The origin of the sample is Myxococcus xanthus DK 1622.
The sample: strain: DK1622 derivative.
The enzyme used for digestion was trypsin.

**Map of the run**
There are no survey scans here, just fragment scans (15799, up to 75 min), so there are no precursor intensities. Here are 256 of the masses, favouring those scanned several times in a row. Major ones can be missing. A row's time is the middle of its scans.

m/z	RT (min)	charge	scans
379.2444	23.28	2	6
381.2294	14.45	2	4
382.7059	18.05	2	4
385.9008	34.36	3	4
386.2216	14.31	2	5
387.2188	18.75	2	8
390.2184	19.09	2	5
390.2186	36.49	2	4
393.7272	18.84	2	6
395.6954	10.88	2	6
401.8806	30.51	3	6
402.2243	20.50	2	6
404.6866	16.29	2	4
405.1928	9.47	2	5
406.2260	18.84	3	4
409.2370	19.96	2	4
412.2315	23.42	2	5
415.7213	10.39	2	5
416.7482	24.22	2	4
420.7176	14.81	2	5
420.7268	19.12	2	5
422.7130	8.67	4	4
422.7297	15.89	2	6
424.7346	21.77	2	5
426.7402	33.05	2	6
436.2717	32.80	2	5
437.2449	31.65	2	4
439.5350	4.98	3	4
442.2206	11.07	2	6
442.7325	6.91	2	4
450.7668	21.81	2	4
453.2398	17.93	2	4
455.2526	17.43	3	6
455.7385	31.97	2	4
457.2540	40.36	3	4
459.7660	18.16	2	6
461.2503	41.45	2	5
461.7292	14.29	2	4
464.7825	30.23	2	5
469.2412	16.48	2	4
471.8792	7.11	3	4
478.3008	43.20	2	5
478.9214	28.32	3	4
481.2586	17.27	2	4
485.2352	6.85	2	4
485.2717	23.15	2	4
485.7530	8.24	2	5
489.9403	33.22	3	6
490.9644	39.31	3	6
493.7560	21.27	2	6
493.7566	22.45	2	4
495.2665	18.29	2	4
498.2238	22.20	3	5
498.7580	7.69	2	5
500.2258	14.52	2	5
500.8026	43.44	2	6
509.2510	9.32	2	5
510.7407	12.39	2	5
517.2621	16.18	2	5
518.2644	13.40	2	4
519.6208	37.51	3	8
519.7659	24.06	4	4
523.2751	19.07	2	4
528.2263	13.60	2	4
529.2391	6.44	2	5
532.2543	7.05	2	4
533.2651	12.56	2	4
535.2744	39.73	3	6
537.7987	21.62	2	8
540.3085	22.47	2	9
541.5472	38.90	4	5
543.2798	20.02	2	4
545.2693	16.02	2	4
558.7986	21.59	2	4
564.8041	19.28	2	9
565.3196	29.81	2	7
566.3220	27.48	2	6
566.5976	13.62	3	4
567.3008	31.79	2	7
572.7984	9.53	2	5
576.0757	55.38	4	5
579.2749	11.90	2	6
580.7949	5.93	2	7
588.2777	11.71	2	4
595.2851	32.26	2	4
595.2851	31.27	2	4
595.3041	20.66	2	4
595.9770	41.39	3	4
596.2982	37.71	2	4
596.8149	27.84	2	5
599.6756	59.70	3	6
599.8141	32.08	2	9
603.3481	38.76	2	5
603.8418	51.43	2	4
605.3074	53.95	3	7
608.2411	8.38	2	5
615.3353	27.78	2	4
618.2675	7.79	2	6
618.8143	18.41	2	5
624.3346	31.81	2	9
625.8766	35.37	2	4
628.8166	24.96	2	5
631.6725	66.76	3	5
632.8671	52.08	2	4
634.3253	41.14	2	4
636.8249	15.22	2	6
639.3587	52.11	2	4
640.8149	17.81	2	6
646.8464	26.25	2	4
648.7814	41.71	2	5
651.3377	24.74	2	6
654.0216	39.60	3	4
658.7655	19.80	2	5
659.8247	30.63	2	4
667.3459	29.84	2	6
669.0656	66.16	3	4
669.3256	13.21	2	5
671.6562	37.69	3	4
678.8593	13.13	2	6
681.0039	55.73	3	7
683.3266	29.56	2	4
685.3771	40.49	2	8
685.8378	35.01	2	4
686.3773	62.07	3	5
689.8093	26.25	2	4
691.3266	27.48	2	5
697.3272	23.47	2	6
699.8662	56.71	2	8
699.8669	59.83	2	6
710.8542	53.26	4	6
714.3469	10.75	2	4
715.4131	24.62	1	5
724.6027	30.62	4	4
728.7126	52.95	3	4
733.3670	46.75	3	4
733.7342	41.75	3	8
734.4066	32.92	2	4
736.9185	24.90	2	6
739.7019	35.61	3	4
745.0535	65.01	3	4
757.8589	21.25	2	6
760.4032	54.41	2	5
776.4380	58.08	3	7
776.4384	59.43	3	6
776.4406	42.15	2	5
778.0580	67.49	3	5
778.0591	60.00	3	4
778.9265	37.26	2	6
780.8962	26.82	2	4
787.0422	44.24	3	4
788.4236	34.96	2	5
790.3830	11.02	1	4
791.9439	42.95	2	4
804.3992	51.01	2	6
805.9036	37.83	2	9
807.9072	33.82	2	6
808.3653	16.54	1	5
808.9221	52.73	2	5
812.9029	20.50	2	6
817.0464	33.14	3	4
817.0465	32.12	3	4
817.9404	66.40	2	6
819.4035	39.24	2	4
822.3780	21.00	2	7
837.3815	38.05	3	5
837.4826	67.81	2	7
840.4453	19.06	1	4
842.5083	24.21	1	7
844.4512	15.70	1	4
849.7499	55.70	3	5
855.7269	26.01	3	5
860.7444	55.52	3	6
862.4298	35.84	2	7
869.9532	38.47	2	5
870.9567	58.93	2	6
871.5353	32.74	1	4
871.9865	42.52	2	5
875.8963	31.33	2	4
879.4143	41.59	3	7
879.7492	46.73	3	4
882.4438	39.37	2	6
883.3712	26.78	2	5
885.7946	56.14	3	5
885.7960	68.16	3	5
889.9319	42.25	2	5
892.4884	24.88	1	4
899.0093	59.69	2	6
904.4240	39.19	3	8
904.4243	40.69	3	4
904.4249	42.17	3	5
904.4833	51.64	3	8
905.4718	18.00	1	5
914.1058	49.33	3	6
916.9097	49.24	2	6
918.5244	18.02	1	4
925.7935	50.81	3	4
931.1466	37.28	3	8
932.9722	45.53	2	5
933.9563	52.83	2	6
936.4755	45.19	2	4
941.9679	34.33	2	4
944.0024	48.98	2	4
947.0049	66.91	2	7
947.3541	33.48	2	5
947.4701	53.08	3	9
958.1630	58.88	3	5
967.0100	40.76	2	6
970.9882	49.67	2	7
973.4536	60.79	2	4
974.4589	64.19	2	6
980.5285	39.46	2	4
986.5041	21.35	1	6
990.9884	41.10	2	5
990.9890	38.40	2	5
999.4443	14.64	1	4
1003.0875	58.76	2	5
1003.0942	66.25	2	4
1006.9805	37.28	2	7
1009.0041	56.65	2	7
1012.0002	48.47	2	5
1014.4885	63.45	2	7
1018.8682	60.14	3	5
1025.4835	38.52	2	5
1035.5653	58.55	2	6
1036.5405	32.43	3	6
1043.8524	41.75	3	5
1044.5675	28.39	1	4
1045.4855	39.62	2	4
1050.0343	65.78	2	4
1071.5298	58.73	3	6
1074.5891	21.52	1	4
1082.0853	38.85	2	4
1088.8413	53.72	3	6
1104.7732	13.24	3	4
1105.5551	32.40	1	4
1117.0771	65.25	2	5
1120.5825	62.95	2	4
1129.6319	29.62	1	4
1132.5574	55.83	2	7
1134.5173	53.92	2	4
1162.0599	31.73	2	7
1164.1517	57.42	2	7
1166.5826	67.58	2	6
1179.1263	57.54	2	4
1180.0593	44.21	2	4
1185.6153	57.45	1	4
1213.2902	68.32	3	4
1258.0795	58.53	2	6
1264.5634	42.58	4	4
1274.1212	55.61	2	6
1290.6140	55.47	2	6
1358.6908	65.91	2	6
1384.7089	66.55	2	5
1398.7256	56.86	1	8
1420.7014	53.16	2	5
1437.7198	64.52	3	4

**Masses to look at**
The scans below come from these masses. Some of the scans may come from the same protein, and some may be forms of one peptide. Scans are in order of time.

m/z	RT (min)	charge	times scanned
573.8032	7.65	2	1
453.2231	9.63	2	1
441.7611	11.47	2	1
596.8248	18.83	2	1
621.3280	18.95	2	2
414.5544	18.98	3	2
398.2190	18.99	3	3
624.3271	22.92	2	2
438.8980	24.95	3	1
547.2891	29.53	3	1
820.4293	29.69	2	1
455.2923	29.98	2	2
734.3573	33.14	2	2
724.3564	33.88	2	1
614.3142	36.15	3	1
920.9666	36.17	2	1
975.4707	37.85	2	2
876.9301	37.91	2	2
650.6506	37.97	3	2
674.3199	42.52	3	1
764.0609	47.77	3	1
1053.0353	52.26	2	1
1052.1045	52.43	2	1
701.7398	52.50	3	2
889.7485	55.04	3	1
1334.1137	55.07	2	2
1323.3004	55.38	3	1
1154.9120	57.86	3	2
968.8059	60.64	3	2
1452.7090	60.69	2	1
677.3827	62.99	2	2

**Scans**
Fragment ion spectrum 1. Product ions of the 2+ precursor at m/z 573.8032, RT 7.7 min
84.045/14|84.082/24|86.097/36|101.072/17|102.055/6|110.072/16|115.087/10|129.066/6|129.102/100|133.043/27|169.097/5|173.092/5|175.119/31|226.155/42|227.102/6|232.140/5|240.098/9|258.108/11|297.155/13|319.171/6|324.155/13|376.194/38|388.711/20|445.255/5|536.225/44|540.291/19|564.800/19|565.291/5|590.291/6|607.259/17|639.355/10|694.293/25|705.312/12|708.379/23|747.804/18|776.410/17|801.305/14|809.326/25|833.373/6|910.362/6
Peptide: EQLHVEHVR
Confidence: firm, 98%
Fragment annotation:
Imm-L/I 86.097
y1 175.119
y6++ 388.711
prec-H2O++ 564.800
y4 540.291
y6 776.410
Imm-Q 101.072
Imm-H 110.072
Imm-E-H2O 84.045
b2 258.108
y5 639.355
b2-H2O 240.098
a1 102.055
b5-NH3 590.291
y7++ 445.255
prec-NH3++ 565.291

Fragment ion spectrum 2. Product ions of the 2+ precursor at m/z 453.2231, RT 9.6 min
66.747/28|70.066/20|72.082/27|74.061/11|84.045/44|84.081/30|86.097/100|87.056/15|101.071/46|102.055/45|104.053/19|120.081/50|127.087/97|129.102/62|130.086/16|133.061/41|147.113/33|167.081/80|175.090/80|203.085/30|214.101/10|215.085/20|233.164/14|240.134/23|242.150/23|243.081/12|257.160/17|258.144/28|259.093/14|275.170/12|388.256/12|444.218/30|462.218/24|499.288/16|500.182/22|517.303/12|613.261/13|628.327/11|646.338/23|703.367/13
Peptide: QMEELQK
Confidence: good, 90%
Fragment annotation:
Imm-L/I 86.097
y1-H2O 129.102
a1 101.071
Imm-E 102.055
Imm-E-H2O 84.045
y1 147.113
prec-H2O++ 444.218
Imm-K-NH3 84.081
y2-NH3 258.144
y5 646.338
b4-H2O 500.182
Imm-M 104.053
y2-H2O 257.160
y1-NH3 130.086
y4-H2O 499.288
b5-H2O 613.261
y4 517.303
y3 388.256
b2-NH3 243.081
y2 275.170
y5-H2O 628.327

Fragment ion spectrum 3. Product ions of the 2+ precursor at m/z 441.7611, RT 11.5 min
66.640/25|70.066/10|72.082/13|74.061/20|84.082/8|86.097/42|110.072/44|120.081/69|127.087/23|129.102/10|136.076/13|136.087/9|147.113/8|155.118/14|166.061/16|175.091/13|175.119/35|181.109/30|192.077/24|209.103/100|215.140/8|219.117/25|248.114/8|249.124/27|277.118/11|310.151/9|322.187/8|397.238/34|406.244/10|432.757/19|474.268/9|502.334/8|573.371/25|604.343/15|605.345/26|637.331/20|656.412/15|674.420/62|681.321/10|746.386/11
Peptide: AHTATLLR
Confidence: firm, 99%
Fragment annotation:
b2 209.103
y6 674.420
Imm-H 110.072
Imm-L/I 86.097
y1 175.119
y7-H2O++ 397.238
a2 181.109
y5 573.371
Imm-T 74.061
prec-H2O++ 432.757
y6-H2O 656.412
y7++ 406.244
b3 310.151
y4 502.334
internal-TL 215.140

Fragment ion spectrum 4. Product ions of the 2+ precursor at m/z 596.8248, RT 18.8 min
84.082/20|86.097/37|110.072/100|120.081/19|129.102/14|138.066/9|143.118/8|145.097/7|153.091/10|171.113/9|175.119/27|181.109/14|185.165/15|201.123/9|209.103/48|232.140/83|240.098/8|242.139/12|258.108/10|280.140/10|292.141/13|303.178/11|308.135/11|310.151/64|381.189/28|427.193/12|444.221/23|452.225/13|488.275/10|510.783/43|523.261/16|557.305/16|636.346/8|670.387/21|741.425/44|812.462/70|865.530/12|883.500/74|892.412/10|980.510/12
Peptide: TAHAAALLPDGR
Confidence: firm, 99%
Fragment annotation:
Imm-H 110.072
y2 232.140
y9 883.500
y8 812.462
b3 310.151
internal-AH 209.103
y7 741.425
y10++ 510.783
Imm-L/I 86.097
b4 381.189
y1 175.119
y4 444.221
y6 670.387
b6 523.261
y5 557.305
internal-AH-CO 181.109
b3-H2O 292.141
b5 452.225
y4-NH3 427.193
internal-AHA 280.140
b7 636.346
a2 145.097

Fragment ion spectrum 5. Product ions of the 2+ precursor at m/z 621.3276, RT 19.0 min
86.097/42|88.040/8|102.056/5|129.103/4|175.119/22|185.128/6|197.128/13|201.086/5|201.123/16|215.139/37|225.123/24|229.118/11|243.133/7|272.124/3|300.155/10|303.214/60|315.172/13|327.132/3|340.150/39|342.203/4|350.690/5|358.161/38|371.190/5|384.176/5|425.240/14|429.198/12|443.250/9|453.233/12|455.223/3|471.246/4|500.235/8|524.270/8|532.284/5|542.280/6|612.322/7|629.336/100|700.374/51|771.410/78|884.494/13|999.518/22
Peptide: ELDIAAPGGDKR
Confidence: firm, 99%
Fragment annotation:
y6 629.336
y8 771.410
y2 303.214
y7 700.374
Imm-L/I 86.097
b3-H2O 340.150
b3 358.161
a2 215.139
b2-H2O 225.123
y10 999.518
y1 175.119
internal-LD-CO 201.123
y6++ 315.172
y9 884.494
b4-H2O 453.233
internal-LD 229.118
internal-DIA 300.155
a4 443.250
b5-H2O 524.270
Imm-D 88.040
b2 243.133
prec-H2O++ 612.322
internal-IA 185.128
b5 542.280
y7++ 350.690
y5 532.284
a1 102.056
internal-DIAA 371.190
b4 471.246
internal-LDI 342.203
internal-PGGDK 455.223
internal-PGGD 327.132

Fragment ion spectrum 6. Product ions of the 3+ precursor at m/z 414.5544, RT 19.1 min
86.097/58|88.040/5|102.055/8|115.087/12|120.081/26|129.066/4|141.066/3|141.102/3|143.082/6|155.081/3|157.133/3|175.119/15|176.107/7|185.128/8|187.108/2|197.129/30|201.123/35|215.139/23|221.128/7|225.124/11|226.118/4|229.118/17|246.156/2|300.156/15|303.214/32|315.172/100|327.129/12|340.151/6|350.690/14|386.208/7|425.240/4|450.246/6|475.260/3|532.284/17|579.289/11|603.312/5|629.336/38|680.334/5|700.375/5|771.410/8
The same neutral mass as scan 5, in a different charge state and at about the same time. Recurring here: that scan's y1, y2, y5, y6, y6++, y7, y7++ and y8.
Peptide: ELDIAAPGGDKR
Confidence: firm, 99%
Fragment annotation:
y6++ 315.172
Imm-L/I 86.097
y6 629.336
internal-LD-CO 201.123
y2 303.214
a2 215.139
internal-LD 229.118
y5 532.284
internal-DIA 300.156
y1 175.119
y7++ 350.690
internal-AA-CO 115.087
internal-PGGD 327.129
b2-H2O 225.124
y8 771.410
internal-IA 185.128
a1 102.055
y8++ 386.208
internal-AA 143.082
b3-H2O 340.151
Imm-D 88.040
y7 700.375
internal-APG 226.118
internal-PG 155.081
y4 475.260
internal-IA-CO 157.133

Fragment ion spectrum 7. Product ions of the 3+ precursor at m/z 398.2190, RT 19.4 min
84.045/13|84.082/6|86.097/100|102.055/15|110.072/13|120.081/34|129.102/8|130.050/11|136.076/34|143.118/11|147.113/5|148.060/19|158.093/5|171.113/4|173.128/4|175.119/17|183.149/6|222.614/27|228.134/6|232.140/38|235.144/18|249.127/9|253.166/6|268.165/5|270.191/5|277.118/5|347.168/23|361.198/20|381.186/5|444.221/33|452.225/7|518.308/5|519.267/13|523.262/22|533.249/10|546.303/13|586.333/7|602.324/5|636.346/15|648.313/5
Same neutral mass as scan 4, in a different charge state. Shared peaks include that scan's b4, b5, b6, b7, y1, y2 and y4.
Peptide: TAHAAALLPDGR
Confidence: firm, 99%
Fragment annotation:
Imm-L/I 86.097
y2 232.140
y4 444.221
y4++ 222.614
y3 347.168
b6 523.262
y1 175.119
b7 636.346
y11++ 546.303
Imm-H 110.072
b5 452.225
y1-NH3 158.093
b4 381.186

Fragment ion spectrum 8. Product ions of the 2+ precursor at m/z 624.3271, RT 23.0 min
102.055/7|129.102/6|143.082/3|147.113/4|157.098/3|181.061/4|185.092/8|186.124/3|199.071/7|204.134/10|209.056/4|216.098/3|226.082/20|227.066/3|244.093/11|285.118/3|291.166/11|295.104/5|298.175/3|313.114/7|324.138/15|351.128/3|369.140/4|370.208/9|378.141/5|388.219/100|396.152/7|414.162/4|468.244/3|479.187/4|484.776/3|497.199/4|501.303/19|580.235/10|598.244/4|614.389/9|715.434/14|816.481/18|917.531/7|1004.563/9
Peptide: ENSTTTLLPSGK
Confidence: firm, 99%
Fragment annotation:
y4 388.219
b2-H2O 226.082
y5 501.303
y8 816.481
y7 715.434
b2 244.093
y3 291.166
y2 204.134
y6 614.389
y4-H2O 370.208
y10 1004.563
internal-PS 185.092
a1 102.055
b3-H2O 313.114
y9 917.531
y1-H2O 129.102
y1 147.113
b4-H2O 414.162
a2 216.098
y2-H2O 186.124
b2-NH3 227.066
internal-LPS 298.175
internal-PS-CO 157.098

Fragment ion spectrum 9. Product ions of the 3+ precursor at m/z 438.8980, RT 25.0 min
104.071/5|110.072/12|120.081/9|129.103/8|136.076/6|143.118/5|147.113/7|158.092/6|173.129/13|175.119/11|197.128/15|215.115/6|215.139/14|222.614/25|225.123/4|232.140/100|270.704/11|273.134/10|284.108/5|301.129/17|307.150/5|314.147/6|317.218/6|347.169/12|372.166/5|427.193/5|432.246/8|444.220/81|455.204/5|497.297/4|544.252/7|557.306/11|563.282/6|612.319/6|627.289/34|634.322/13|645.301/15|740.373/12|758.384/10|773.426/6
Peptide: HYATATLLPDGR
Confidence: firm, 99%
Fragment annotation:
y2 232.140
y4 444.220
b6-H2O 627.289
y4++ 222.614
b2 301.129
internal-TL-H2O 197.128
b6 645.301
internal-TL 215.139
b7-H2O 740.373
y3 347.169
Imm-H 110.072
y5 557.306
y1 175.119
b7 758.384
a2 273.134
b5 544.252
y1-NH3 158.092
Imm-Y 136.076
b6-H2O++ 314.147
y2-NH3 215.115
b3 372.166
y4-NH3 427.193
b4-H2O 455.204

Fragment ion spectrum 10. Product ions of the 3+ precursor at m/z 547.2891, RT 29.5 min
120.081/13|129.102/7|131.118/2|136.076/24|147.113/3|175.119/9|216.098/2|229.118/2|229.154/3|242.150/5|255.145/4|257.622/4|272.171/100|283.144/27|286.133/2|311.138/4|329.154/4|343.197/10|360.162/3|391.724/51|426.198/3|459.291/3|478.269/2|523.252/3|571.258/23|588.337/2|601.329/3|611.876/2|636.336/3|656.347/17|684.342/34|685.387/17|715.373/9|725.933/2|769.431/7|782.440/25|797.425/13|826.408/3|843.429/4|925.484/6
Peptide: RGDQGGILQNTLDPR
Confidence: firm, 99%
Fragment annotation:
y2 272.171
b7 684.342
b6 571.258
a7 656.347
b8 797.425
y6 715.373
y1 175.119
a8 769.431
b9 925.484
internal-LQ 242.150
y7 843.429
y2-NH3 255.145
b5++ 257.622
b3 329.154
y7-NH3 826.408
y5 601.329
internal-LD 229.118
internal-NT 216.098
b6++ 286.133
Probable co-eluting peptide: YFPPEAQLK (2+), giving y1 147.113, b2 311.138, y4 459.291, y5 588.337, y6 685.387, y7 782.440

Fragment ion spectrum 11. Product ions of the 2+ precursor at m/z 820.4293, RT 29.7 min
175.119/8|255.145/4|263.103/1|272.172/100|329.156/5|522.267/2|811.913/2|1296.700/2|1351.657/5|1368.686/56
Same neutral mass as scan 10, in a different charge state and at about the same time. Recurring here: scan 10's b3, y1 and y2.
Peptide: RGDQGGILQNTLDPR
Confidence: tentative, 60%
Fragment annotation:
y2 272.172
b13 1368.686
y1 175.119
b3 329.156
b13-NH3 1351.657
y2-NH3 255.145
prec-NH3++ 811.913

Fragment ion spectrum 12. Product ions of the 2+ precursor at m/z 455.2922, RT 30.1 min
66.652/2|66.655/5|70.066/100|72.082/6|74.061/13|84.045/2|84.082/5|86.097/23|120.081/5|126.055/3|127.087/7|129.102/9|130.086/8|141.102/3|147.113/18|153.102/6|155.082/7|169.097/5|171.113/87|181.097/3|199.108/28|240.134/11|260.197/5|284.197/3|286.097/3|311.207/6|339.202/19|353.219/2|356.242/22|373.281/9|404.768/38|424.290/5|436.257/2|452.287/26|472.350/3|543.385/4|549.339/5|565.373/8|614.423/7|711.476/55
Peptide: TPPAAVLIK
Confidence: firm, 99%
Fragment annotation:
Imm-P 70.066
a2 171.113
y7 711.476
y8++ 404.768
b2 199.108
internal-PAAVL 452.287
Imm-L/I 86.097
y7++ 356.242
internal-PAAV 339.202
y1 147.113
a1 74.061
internal-PAA 240.134
y1-H2O 129.102
y3 373.281
internal-PAAVLI 565.373
y1-NH3 130.086
y6 614.423
Imm-V 72.082
Imm-K-NH3 84.082
y2 260.197
internal-PA 169.097
internal-PPAAVL 549.339
y5 543.385
internal-AVL 284.197
internal-PA-CO 141.102
y4 472.350
b2-H2O 181.097
internal-PPAAV 436.257

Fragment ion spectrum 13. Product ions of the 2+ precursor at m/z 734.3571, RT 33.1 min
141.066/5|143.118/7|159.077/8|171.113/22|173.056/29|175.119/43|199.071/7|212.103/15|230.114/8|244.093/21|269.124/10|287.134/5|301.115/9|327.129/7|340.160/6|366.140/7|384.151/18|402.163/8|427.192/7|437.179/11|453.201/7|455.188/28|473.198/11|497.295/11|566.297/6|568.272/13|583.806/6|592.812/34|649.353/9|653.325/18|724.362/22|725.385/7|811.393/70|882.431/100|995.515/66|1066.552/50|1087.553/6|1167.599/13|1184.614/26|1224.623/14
Peptide: DGAGTALASASLYDR
Confidence: firm, 99%
Fragment annotation:
y8 882.431
y7 811.393
y9 995.515
y10 1066.552
y1 175.119
b2 173.056
b6-H2O 455.188
y6 724.362
b3 244.093
y5 653.325
b5-H2O 384.151
internal-AGT-H2O 212.103
y12 1224.623
b7-H2O 568.272
y11 1167.599
b6 473.198
b4 301.115
internal-AGT 230.114
b5 402.163
internal-GT 159.077
y4 566.297
internal-GT-H2O 141.066
internal-GAGT 287.134

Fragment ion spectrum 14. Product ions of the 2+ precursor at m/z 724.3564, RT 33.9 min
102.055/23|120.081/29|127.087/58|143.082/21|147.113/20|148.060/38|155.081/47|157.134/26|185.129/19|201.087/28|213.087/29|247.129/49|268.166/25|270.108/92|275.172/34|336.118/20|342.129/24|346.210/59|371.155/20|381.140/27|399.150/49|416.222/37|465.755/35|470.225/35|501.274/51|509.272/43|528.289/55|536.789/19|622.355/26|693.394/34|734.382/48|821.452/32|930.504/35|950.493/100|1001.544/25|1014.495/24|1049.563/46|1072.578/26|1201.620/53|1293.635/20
Peptide: GPDEVEQALYAGAK
Confidence: firm, 99%
Fragment annotation:
y9 950.493
b3 270.108
y4 346.210
a2 127.087
b4 399.150
b2 155.081
y10 1049.563
y5 509.272
y7 693.394
y3 275.172
y8 821.452
internal-PD 213.087
b4-H2O 381.140
internal-AL-CO 157.134
y6 622.355
internal-PDE 342.129
Imm-E 102.055
y12 1293.635
a4 371.155
y1 147.113
internal-AL 185.129

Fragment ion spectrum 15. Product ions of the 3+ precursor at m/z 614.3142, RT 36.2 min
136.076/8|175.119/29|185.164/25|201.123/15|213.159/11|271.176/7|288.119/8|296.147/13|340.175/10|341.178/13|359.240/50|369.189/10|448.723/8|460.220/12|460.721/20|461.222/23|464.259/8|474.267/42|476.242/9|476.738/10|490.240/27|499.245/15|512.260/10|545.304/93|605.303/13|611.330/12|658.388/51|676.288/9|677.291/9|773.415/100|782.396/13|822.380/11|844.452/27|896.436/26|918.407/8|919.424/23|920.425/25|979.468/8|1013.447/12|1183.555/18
Peptide: VLNHFGGGNTADIADAIR
Confidence: firm, 99%
Fragment annotation:
y7 773.415
y5 545.304
y6 658.388
y3 359.240
y4 474.267
y1 175.119
b10-H2O++ 490.240
y8 844.452
b9 896.436
a2 185.164
b12 1183.555
b10++ 499.245
b8 782.396
b5 611.330
b2 213.159
internal-LNHF 512.260
b9++ 448.723
b4 464.259
b10-H2O 979.468
internal-TAD 288.119
y2-NH3 271.176

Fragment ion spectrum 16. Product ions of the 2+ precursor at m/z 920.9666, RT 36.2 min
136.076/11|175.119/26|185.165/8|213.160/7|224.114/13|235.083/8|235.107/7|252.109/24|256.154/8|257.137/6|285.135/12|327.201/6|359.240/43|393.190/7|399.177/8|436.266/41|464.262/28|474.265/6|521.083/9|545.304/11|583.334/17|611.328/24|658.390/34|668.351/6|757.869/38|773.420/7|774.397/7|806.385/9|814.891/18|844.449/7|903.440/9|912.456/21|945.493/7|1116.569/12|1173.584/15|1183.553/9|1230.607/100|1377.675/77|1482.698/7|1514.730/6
Same neutral mass as scan 15, in a different charge state and at about the same time. Shared peaks include scan 15's b12, y1, y3, y4, y5, y6, y7 and y8.
Peptide: VLNHFGGGNTADIADAIR
Confidence: firm, 99%
Fragment annotation:
y13 1230.607
y14 1377.675
y3 359.240
a4 436.266
y15++ 757.869
y6 658.390
b4 464.262
y1 175.119
b5 611.328
internal-NH 252.109
prec-NH3++ 912.456
y16++ 814.891
a5 583.334
y12 1173.584
internal-NH-CO 224.114
y11 1116.569
internal-HF 285.135
y5 545.304
y16-NH3++ 806.385
b12 1183.553
a2 185.165
internal-NHF 399.177
b2 213.160
y9 945.493
y8 844.449
y7 773.420
b15 1482.698
y4 474.265
internal-HF-CO 257.137
y15 1514.730
b3 327.201
b6 668.351

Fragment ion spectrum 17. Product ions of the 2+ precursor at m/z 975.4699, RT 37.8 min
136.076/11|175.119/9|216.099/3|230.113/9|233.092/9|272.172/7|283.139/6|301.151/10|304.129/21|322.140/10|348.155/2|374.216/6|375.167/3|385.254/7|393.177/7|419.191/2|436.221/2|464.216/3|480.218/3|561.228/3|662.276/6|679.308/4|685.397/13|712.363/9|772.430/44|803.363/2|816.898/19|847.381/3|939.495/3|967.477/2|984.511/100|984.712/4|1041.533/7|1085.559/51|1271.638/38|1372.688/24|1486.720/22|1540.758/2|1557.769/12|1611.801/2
Peptide: YSAAANTWTPDSPLTQAR
Confidence: firm, 99%
Fragment annotation:
y9 984.511
y10 1085.559
y7 772.430
y11 1271.638
y12 1372.688
y13 1486.720
b3-H2O 304.129
y6 685.397
y14 1557.769
Imm-Y 136.076
b3 322.140
internal-TQA 301.151
b2-H2O 233.092
internal-TQ 230.113
y1 175.119
b4 393.177
y3 374.216
b7-NH3 662.276
internal-TQA-H2O 283.139
b7 679.308
b6-NH3 561.228
internal-NT 216.099
b4-H2O 375.167
b5 464.216
b8-H2O 847.381
a5 436.221
y9-NH3 967.477

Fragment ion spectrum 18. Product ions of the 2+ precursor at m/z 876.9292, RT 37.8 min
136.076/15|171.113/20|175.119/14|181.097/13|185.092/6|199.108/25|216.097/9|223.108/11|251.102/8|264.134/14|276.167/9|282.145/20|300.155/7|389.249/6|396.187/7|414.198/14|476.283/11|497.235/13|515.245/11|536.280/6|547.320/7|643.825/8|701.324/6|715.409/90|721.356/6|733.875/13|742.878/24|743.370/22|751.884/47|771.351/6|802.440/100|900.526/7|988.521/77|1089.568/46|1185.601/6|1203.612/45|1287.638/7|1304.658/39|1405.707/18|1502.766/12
Peptide: YSPTTNTWSPAASLTR
Confidence: firm, 99%
Fragment annotation:
y8 802.440
y7 715.409
y9 988.521
y14++ 751.884
y10 1089.568
y11 1203.612
y12 1304.658
internal-PT 199.108
y14-H2O++ 742.878
y14-NH3++ 743.370
internal-PT-CO 171.113
internal-PTT-H2O 282.145
y13 1405.707
Imm-Y 136.076
y1 175.119
internal-PTTN 414.198
internal-PT-H2O 181.097
y14 1502.766
y4 476.283
internal-PTTNT 515.245
a2 223.108
internal-TN 216.097
y2 276.167
b2 251.102
y12-H2O++ 643.825
y5 547.320
internal-PTT 300.155
y12-NH3 1287.638
y11-H2O 1185.601
internal-SP 185.092
y3 389.249
internal-PTTNTW 701.324
y10-H2O++ 536.280

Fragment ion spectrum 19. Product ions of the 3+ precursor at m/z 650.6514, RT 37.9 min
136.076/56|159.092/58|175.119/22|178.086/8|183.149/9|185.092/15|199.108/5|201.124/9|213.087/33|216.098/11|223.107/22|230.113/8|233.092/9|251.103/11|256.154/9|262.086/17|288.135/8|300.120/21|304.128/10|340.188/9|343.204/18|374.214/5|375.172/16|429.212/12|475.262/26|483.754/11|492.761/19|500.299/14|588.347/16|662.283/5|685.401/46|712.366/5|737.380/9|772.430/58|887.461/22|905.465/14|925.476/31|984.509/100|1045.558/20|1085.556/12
The same neutral mass as scan 17, at another charge and at about the same time. Shared peaks include that scan's y1, y3, y6, y7, y9 and y10.
Peptide: YSAAANTWTPDSPLTQAR
Confidence: firm, 99%
Fragment annotation:
y9 984.509
Imm-W 159.092
y7 772.430
Imm-Y 136.076
y6 685.401
internal-PD 213.087
y4 475.262
y1 175.119
y8 887.461
a2 223.107
internal-PDS 300.120
y9++ 492.761
y6++ 343.204
y5 588.347
b4-H2O 375.172
internal-SP 185.092
y10 1085.556
y9-H2O++ 483.754
b2 251.103
internal-NT 216.098
b3-H2O 304.128
b2-H2O 233.092
internal-TW 288.135
internal-TQ 230.113
b7-NH3 662.283
y3 374.214
internal-TP 199.108

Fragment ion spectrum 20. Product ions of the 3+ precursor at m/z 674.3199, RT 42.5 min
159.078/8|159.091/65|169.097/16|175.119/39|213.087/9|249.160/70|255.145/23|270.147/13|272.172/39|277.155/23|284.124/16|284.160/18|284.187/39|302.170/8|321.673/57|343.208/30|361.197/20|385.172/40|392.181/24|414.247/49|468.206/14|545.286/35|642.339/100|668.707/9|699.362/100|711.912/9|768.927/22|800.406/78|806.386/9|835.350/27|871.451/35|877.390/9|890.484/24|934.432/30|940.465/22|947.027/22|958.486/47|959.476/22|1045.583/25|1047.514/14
Peptide: IYDPATDTWSATGPMAAPR
Confidence: firm, 99%
Fragment annotation:
y7 699.362
y6 642.339
y8 800.406
a2 249.160
Imm-W 159.091
y6++ 321.673
y4 414.247
y10 958.486
internal-DPAT 385.172
y1 175.119
y2 272.172
y5 545.286
y9 871.451
y3 343.208
b3 392.181
y2-NH3 255.145
b2 277.155
y10-H2O 940.465
internal-PA 169.097
internal-DPA 284.124
internal-PAT 270.147
y16-H2O++ 806.386
b8 877.390
internal-DP 213.087
internal-SA 159.078

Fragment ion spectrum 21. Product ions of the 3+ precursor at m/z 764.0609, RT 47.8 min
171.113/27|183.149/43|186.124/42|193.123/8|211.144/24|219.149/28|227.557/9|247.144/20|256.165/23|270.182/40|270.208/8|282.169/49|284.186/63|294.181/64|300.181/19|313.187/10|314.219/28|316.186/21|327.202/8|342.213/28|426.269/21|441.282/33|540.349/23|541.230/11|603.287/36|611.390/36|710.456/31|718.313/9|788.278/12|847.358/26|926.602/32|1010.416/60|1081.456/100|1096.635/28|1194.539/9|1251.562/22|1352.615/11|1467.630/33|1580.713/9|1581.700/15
Peptide: GKGVVVAVLDTGIAYEDHGDFK
Confidence: firm, 99%
Fragment annotation:
y9 1081.456
y2 294.181
y8 1010.416
b2 186.124
internal-VVA 270.182
y5 603.287
b7 611.390
b5 441.282
y13 1467.630
b8 710.456
b4 342.213
a4 314.219
b12 1096.635
internal-VA 171.113
y7 847.358
internal-GVV 256.165
b6 540.349
y11 1251.562
y9++ 541.230
y12 1352.615
y10 1194.539
y6 718.313
y14 1580.713

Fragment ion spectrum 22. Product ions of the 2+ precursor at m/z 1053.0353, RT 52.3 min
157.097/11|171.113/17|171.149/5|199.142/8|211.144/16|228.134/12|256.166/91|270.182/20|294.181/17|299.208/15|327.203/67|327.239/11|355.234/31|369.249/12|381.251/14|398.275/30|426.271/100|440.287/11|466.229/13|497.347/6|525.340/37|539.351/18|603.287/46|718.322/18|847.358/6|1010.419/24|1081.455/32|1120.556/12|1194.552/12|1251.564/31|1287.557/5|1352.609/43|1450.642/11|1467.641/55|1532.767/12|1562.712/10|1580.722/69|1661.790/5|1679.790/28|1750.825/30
Compared with scan 21, the neutral mass is about 185.10 Da lighter. The peaks in common include scan 21's y7, y8, y9, y10, y11, y12, y13 and y14. Shifted by that mass: that scan's b6 to 355.234 (b4 here), b8 to 525.340 (b6 here).
Peptide: GVVVAVLDTGIAYEDHGDFK
Confidence: firm, 99%
Fragment annotation:
b5 426.271
b3 256.166
y14 1580.722
y13 1467.641
y5 603.287
y12 1352.609
b6 525.340
y9 1081.455
y11 1251.564
b4 355.234
y16 1750.825
a5 398.275
y15 1679.790
y8 1010.419
internal-VVA 270.182
y6 718.322
internal-VA 171.113
y2 294.181
y4 466.229
y10 1194.552
internal-VVVA 369.249
b2 157.097
a4 327.239
y14-H2O 1562.712
internal-VV 199.142
y7 847.358
a6 497.347
y15-H2O 1661.790
internal-VV-CO 171.149

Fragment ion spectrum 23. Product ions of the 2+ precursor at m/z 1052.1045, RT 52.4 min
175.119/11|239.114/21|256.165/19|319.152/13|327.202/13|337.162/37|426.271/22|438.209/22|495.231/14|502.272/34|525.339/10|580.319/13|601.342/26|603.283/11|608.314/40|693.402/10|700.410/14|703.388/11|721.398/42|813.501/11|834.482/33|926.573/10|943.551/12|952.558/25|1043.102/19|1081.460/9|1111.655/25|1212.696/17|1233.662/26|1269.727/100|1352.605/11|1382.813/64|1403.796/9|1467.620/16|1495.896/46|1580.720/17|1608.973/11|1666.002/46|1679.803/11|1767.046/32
Peptide: AQHTGLLLGTGQLLVVGGVNR
Confidence: firm, 99%
Fragment annotation:
y13 1269.727
y14 1382.813
y15 1495.896
y17 1666.002
b7 721.398
b6 608.314
b3 337.162
y5 502.272
b8 834.482
y18 1767.046
y6 601.342
y11 1111.655
y19++ 952.558
b4 438.209
internal-HT 239.114
prec-H2O++ 1043.102
y12 1212.696
b5 495.231
y7 700.410
b12-H2O++ 580.319
b3-H2O 319.152
y19-H2O++ 943.551
y16 1608.973
y8 813.501
b7-H2O 703.388
y1 175.119
b14-H2O++ 693.402
y9 926.573
b14 1403.796
Probable co-eluting peptide: GVVVAVLDTGIAYEDHGDFK (2+), giving b3 256.165, b5 426.271, b6 525.339, y9 1081.460, y12 1352.605, y14 1580.720

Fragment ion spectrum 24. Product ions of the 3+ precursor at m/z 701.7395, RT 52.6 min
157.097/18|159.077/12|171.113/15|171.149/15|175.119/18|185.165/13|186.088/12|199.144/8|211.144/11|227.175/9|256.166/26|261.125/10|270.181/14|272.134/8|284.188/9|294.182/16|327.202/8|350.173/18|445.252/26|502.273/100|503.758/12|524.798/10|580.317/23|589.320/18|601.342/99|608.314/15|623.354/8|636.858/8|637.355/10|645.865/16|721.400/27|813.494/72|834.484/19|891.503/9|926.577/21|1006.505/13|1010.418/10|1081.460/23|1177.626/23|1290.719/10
The same neutral mass as scan 23, at another charge and at about the same time. Shared peaks include that scan's b6, b7, b8, y1, y5, y6, y8 and y9.
Peptide: AQHTGLLLGTGQLLVVGGVNR
Confidence: firm, 99%
Fragment annotation:
y5 502.273
y6 601.342
y8 813.494
b7 721.400
y4 445.252
internal-VVG 256.166
b12 1177.626
b12-H2O++ 580.317
y9 926.577
b8 834.484
internal-VG 157.097
y1 175.119
b12++ 589.320
b13++ 645.865
internal-GL 171.113
b6 608.314
internal-VV-CO 171.149
internal-GQ 186.088
internal-TG 159.077
b13-NH3++ 637.355
b13 1290.719
b9 891.503
internal-LL 227.175
b13-H2O++ 636.858
y2-NH3 272.134
internal-VV 199.144

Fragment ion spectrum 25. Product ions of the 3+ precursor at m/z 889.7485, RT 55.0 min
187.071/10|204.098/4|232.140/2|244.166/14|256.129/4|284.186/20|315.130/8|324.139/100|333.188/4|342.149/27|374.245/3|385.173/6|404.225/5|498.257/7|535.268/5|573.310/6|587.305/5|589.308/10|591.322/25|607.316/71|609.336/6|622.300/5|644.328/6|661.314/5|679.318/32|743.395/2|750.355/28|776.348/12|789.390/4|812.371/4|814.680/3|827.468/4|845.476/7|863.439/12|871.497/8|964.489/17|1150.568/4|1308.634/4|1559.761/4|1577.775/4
Peptide: DAQPASELYDPATGTWTLAGSMATGR
Confidence: firm, 99%
Fragment annotation:
y7 679.318
y8 750.355
y10 964.489
y9 863.439
b2 187.071
b3 315.130
internal-PASEL 498.257
internal-PASE 385.173
y6 622.300
y5 535.268
y4 404.225
y7-H2O 661.314
y16++ 789.390
y11 1150.568
y3 333.188
b8 812.371
y16 1577.775
y16-H2O 1559.761
y13 1308.634
internal-PAS 256.129
y2 232.140

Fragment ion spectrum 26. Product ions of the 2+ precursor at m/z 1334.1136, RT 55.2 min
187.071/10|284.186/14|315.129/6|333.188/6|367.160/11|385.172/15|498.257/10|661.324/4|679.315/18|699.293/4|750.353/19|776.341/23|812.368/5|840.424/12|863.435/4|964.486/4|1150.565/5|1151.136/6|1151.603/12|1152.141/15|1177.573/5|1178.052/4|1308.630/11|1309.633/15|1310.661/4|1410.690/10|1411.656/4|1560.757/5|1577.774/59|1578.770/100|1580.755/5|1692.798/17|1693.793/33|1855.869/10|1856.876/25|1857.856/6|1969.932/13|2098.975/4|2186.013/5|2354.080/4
Same neutral mass as scan 25, at another charge and at about the same time. Shared peaks include that scan's y3, y7, y8, y9, y10, y11, y13 and y16.
Peptide: DAQPASELYDPATGTWTLAGSMATGR
Confidence: good, 90%
Fragment annotation:
y16 13C 1578.770
y16 1577.774
y17 13C 1693.793
y8 750.353
y7 679.315
y17 1692.798
internal-PASE 385.172
y13 13C 1309.633
y13 1308.630
y18 1855.869
internal-PASEL 498.257
b2 187.071
b3 315.129
y3 333.188
y16-NH3 1560.757
b8 812.368
y11 1150.565
y9 863.435
y10 964.486
b7 699.293

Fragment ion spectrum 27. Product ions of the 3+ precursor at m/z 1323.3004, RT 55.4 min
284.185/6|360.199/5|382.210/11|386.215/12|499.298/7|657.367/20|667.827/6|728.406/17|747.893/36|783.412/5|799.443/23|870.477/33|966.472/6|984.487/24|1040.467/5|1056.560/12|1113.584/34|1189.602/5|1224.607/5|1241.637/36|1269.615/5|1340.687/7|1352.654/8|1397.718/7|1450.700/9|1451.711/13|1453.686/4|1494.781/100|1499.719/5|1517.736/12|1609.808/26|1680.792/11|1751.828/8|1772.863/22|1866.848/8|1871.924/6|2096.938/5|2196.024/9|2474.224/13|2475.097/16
Peptide: VLTAGGFHSNPSTTFYADTEVYDPGVQGWAAAGTLGGPR
Confidence: firm, 99%
Fragment annotation:
y16 1494.781
y16++ 747.893
y13 1241.637
y12 1113.584
y10 870.477
y17 1609.808
b10 984.487
y9 799.443
y18 1772.863
y7 657.367
y8 728.406
y11 1056.560
y4 386.215
b15 1517.736
internal-PGVQ 382.210
b16 1680.792
b21 2196.024
b17 1751.828
b18 1866.848
b14-H2O 1352.654
y15 1397.718
y5 499.298
y14 1340.687
b10-H2O 966.472
y19 1871.924
b20 2096.938
b13 1269.615
b20-NH3++ 1040.467
b15-H2O 1499.719
b8 783.412
y13-NH3 1224.607

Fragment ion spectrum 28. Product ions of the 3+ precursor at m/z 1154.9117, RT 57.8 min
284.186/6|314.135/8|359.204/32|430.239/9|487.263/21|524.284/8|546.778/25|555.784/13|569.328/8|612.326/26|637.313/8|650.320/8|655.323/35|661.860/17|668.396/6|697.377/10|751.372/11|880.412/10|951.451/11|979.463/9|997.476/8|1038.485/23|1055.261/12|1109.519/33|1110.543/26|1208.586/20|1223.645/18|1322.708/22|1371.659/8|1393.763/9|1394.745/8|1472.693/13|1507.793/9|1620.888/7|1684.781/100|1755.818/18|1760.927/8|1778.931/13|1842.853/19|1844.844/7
Peptide: HTATLMPSGTLLVAGGLSAPDTYVASAETYGAPSR
Confidence: firm, 99%
Fragment annotation:
y16 1684.781
b6 655.323
y11 1109.519
y3 359.204
b12++ 612.326
b11-H2O++ 546.778
y10 1038.485
b13 1322.708
y5 487.263
y12 1208.586
y18 1842.853
y17 1755.818
b12 1223.645
b13++ 661.860
b11++ 555.784
y14 1472.693
b19 1778.931
y7 751.372
y9 951.451
y8 880.412
b14++ 697.377
b14 1393.763
b16 1507.793
y4 430.239
b10-H2O 979.463
y6 650.320
y13 1371.659
b5 524.284
b6-H2O 637.313
internal-PDT 314.135
b19-H2O 1760.927
internal-PSGTLL 569.328
b10 997.476
b17 1620.888

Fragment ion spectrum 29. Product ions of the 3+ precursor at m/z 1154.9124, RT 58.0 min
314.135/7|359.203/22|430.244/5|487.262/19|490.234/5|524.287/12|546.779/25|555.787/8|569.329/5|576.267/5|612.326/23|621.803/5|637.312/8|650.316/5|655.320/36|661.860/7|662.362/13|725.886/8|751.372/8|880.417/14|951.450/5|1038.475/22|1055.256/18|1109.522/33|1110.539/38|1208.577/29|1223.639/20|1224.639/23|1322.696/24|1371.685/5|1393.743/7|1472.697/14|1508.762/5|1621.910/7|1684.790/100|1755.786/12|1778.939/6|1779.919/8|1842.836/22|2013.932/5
The same precursor as scan 28 and at about the same time. Shared peaks include that scan's y9, y10, y11, y12, y14, y16, y17 and y18.
Peptide: HTATLMPSGTLLVAGGLSAPDTYVASAETYGAPSR
Confidence: firm, 99%
Fragment annotation:
y16 1684.790
b6 655.320
y11 1109.522
y12 1208.577
b11-H2O++ 546.779
b13 1322.696
y25-H2O++ 1224.639
b12++ 612.326
y3 359.203
y10 1038.475
y18 1842.836
b12 1223.639
y5 487.262
y8 880.417
y14 1472.697
y17 1755.786
b5 524.287
y7 751.372
b6-H2O 637.312
b11++ 555.787
b15++ 725.886
b14 1393.743
b13++ 661.860
internal-PDT 314.135
b19 1778.939
internal-PSGTLL 569.329
y9 951.450
y4 430.244
internal-PDTYV 576.267
y6 650.316
b10-H2O++ 490.234

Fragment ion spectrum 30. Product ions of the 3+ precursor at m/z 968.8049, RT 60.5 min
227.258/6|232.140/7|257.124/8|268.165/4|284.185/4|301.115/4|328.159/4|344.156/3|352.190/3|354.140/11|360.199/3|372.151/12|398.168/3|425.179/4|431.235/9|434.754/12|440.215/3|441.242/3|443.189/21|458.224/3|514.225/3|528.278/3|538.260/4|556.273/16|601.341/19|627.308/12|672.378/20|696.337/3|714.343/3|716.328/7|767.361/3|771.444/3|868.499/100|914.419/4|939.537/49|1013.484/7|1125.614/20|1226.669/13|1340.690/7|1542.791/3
Peptide: DAGGAALASAEVYDATTNTWAPVAGLAQGR
Confidence: firm, 99%
Fragment annotation:
y9 868.499
y10 939.537
b6 443.189
y11 1125.614
y7 672.378
y6 601.341
b7 556.273
y12 1226.669
y9++ 434.754
b8 627.308
b5 372.151
b5-H2O 354.140
y4 431.235
internal-AQG 257.124
y2 232.140
b12 1013.484
y13 1340.690
b6-H2O 425.179
internal-APV 268.165
b11 914.419
b4 301.115
b7-H2O 538.260
y3 360.199
a7 528.278
a5 344.156
b9 714.343
y15 1542.791
y8 771.444
b10-H2O 767.361
b9-H2O 696.337

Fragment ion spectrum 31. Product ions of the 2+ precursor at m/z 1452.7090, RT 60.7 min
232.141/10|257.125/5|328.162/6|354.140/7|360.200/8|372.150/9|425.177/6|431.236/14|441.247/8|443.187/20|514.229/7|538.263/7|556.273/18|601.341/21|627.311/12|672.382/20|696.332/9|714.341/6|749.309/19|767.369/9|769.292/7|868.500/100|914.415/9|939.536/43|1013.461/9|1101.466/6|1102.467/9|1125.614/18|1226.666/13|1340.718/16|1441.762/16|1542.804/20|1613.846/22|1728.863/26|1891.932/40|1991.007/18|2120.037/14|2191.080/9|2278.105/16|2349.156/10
Same neutral mass as scan 30, at another charge and at about the same time. The peaks in common include scan 30's y6, y7, y9, y10, y11, y12, y13 and y15.
Peptide: DAGGAALASAEVYDATTNTWAPVAGLAQGR
Confidence: firm, 99%
Fragment annotation:
y9 868.500
y10 939.536
y18 1891.932
y17 1728.863
y16 1613.846
y6 601.341
y15 1542.804
y7 672.382
b6 443.187
y11 1125.614
b7 556.273
y19 1991.007
y14 1441.762
y22 2278.105
y13 1340.718
y20 2120.037
y4 431.236
y12 1226.666
b8 627.311
y23 2349.156
y2 232.141
y21 2191.080
b11 914.415
b5 372.150
b9-H2O 696.332
b10-H2O 767.369
y3 360.200
b7-H2O 538.263
b5-H2O 354.140
b6-H2O 425.177
b9 714.341
internal-AQG 257.125

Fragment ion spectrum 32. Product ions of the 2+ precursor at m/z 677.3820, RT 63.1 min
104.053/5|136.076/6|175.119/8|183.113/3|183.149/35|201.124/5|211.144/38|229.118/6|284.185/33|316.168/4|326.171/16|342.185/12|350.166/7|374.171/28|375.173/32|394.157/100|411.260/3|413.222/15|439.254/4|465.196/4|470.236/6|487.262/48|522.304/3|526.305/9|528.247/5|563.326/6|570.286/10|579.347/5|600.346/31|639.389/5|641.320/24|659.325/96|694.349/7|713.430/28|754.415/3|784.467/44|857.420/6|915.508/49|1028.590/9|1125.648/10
Peptide: IDPLMALLPTNR
Confidence: firm, 99%
Fragment annotation:
y8 915.508
y4 487.262
y7 784.467
internal-PL 211.144
internal-PL-CO 183.149
y5 600.346
y6 713.430
b3 326.171
internal-PLMA 413.222
internal-PLM 342.185
y10 1125.648
y9 1028.590
internal-PLMAL 526.305
y1 175.119
y4-NH3 470.236
b2 229.118
y10++ 563.326
Imm-M 104.053
a2 201.124
internal-PLMALL 639.389
internal-LMA 316.168
b4 439.254
b7 754.415
a4 411.260

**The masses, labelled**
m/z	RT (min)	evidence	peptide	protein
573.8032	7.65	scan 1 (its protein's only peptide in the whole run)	EQLHVEHVR	histidine kinase (Q1D784) (rests on one peptide)
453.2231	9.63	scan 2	QMEELQK	aglT
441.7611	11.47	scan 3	AHTATLLR	Kelch motif/HYR domain protein (Q1CYZ9)
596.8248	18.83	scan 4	TAHAAALLPDGR	Kelch motif/HYR domain protein (Q1CYZ9)
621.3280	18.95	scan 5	ELDIAAPGGDKR	Peptidase, S8A (Subtilisin) subfamily (Q1D789)
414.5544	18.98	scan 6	ELDIAAPGGDKR	Peptidase, S8A (Subtilisin) subfamily (Q1D789)
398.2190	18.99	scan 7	TAHAAALLPDGR	Kelch motif/HYR domain protein (Q1CYZ9)
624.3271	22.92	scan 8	ENSTTTLLPSGK	Kelch motif/HYR domain protein (Q1CYZ9)
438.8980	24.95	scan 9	HYATATLLPDGR	Kelch motif/HYR domain protein (Q1CYZ9)
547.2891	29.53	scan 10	RGDQGGILQNTLDPR	Peptidase, S8A (Subtilisin) subfamily (Q1D789)
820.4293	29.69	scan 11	RGDQGGILQNTLDPR (uncertain)	Peptidase, S8A (Subtilisin) subfamily (Q1D789), if the peptide is right
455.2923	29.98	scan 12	TPPAAVLIK	rplK
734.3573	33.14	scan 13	DGAGTALASASLYDR	Kelch motif/HYR domain protein (Q1CYZ9)
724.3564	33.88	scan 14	GPDEVEQALYAGAK	Peptidase, S8A (Subtilisin) subfamily (Q1D789)
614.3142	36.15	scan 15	VLNHFGGGNTADIADAIR	Peptidase, S8A (Subtilisin) subfamily (Q1D789)
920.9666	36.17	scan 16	VLNHFGGGNTADIADAIR	Peptidase, S8A (Subtilisin) subfamily (Q1D789)
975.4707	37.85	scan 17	YSAAANTWTPDSPLTQAR	Kelch motif/HYR domain protein (Q1CYZ9)
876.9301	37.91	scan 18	YSPTTNTWSPAASLTR	Kelch motif/HYR domain protein (Q1CYZ9)
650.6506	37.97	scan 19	YSAAANTWTPDSPLTQAR	Kelch motif/HYR domain protein (Q1CYZ9)
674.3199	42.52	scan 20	IYDPATDTWSATGPMAAPR	Kelch motif/HYR domain protein (Q1CYZ9)
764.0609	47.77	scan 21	GKGVVVAVLDTGIAYEDHGDFK	Peptidase, S8A (Subtilisin) subfamily (Q1D789)
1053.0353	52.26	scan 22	GVVVAVLDTGIAYEDHGDFK	Peptidase, S8A (Subtilisin) subfamily (Q1D789)
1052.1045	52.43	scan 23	AQHTGLLLGTGQLLVVGGVNR	Kelch motif/HYR domain protein (Q1CYZ9)
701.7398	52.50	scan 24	AQHTGLLLGTGQLLVVGGVNR	Kelch motif/HYR domain protein (Q1CYZ9)
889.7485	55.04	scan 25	DAQPASELYDPATGTWTLAGSMATGR	Kelch motif/HYR domain protein (Q1CYZ9)
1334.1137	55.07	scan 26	DAQPASELYDPATGTWTLAGSMATGR	Kelch motif/HYR domain protein (Q1CYZ9)
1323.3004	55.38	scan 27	VLTAGGFHSNPSTTFYADTEVYDPGVQGWAAAGTLGGPR	Kelch motif/HYR domain protein (Q1CYZ9)
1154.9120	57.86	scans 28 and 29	HTATLMPSGTLLVAGGLSAPDTYVASAETYGAPSR	Kelch motif/HYR domain protein (Q1CYZ9)
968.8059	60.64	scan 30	DAGGAALASAEVYDATTNTWAPVAGLAQGR	Kelch motif/HYR domain protein (Q1CYZ9)
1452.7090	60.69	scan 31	DAGGAALASAEVYDATTNTWAPVAGLAQGR	Kelch motif/HYR domain protein (Q1CYZ9)
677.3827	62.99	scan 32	IDPLMALLPTNR	Kelch motif/HYR domain protein (Q1CYZ9)

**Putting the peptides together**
- Scans 3, 4, 7, 8, 9, 13, 17, 18, 19, 20, 23, 24, 25, 26, 27, 28, 29, 30, 31 and 32: 14 peptides of Kelch motif/HYR domain protein (MXAN_6245, Q1CYZ9). These scans cover residues 291-311, 363-381, 427-434, 475-486, 547-635, 643-657, 703-718, 769-780, 788-817, 848-865 and 868-902 of its 1339 residues.
- Scans 5, 6, 10, 14, 15, 16, 21 and 22: 6 peptides of Peptidase, S8A (Subtilisin) subfamily (MXAN_3285, Q1D789). These scans cover residues 147-168, 229-246, 325-351 and 385-398 of its 597 residues. Scan 11 may belong here too.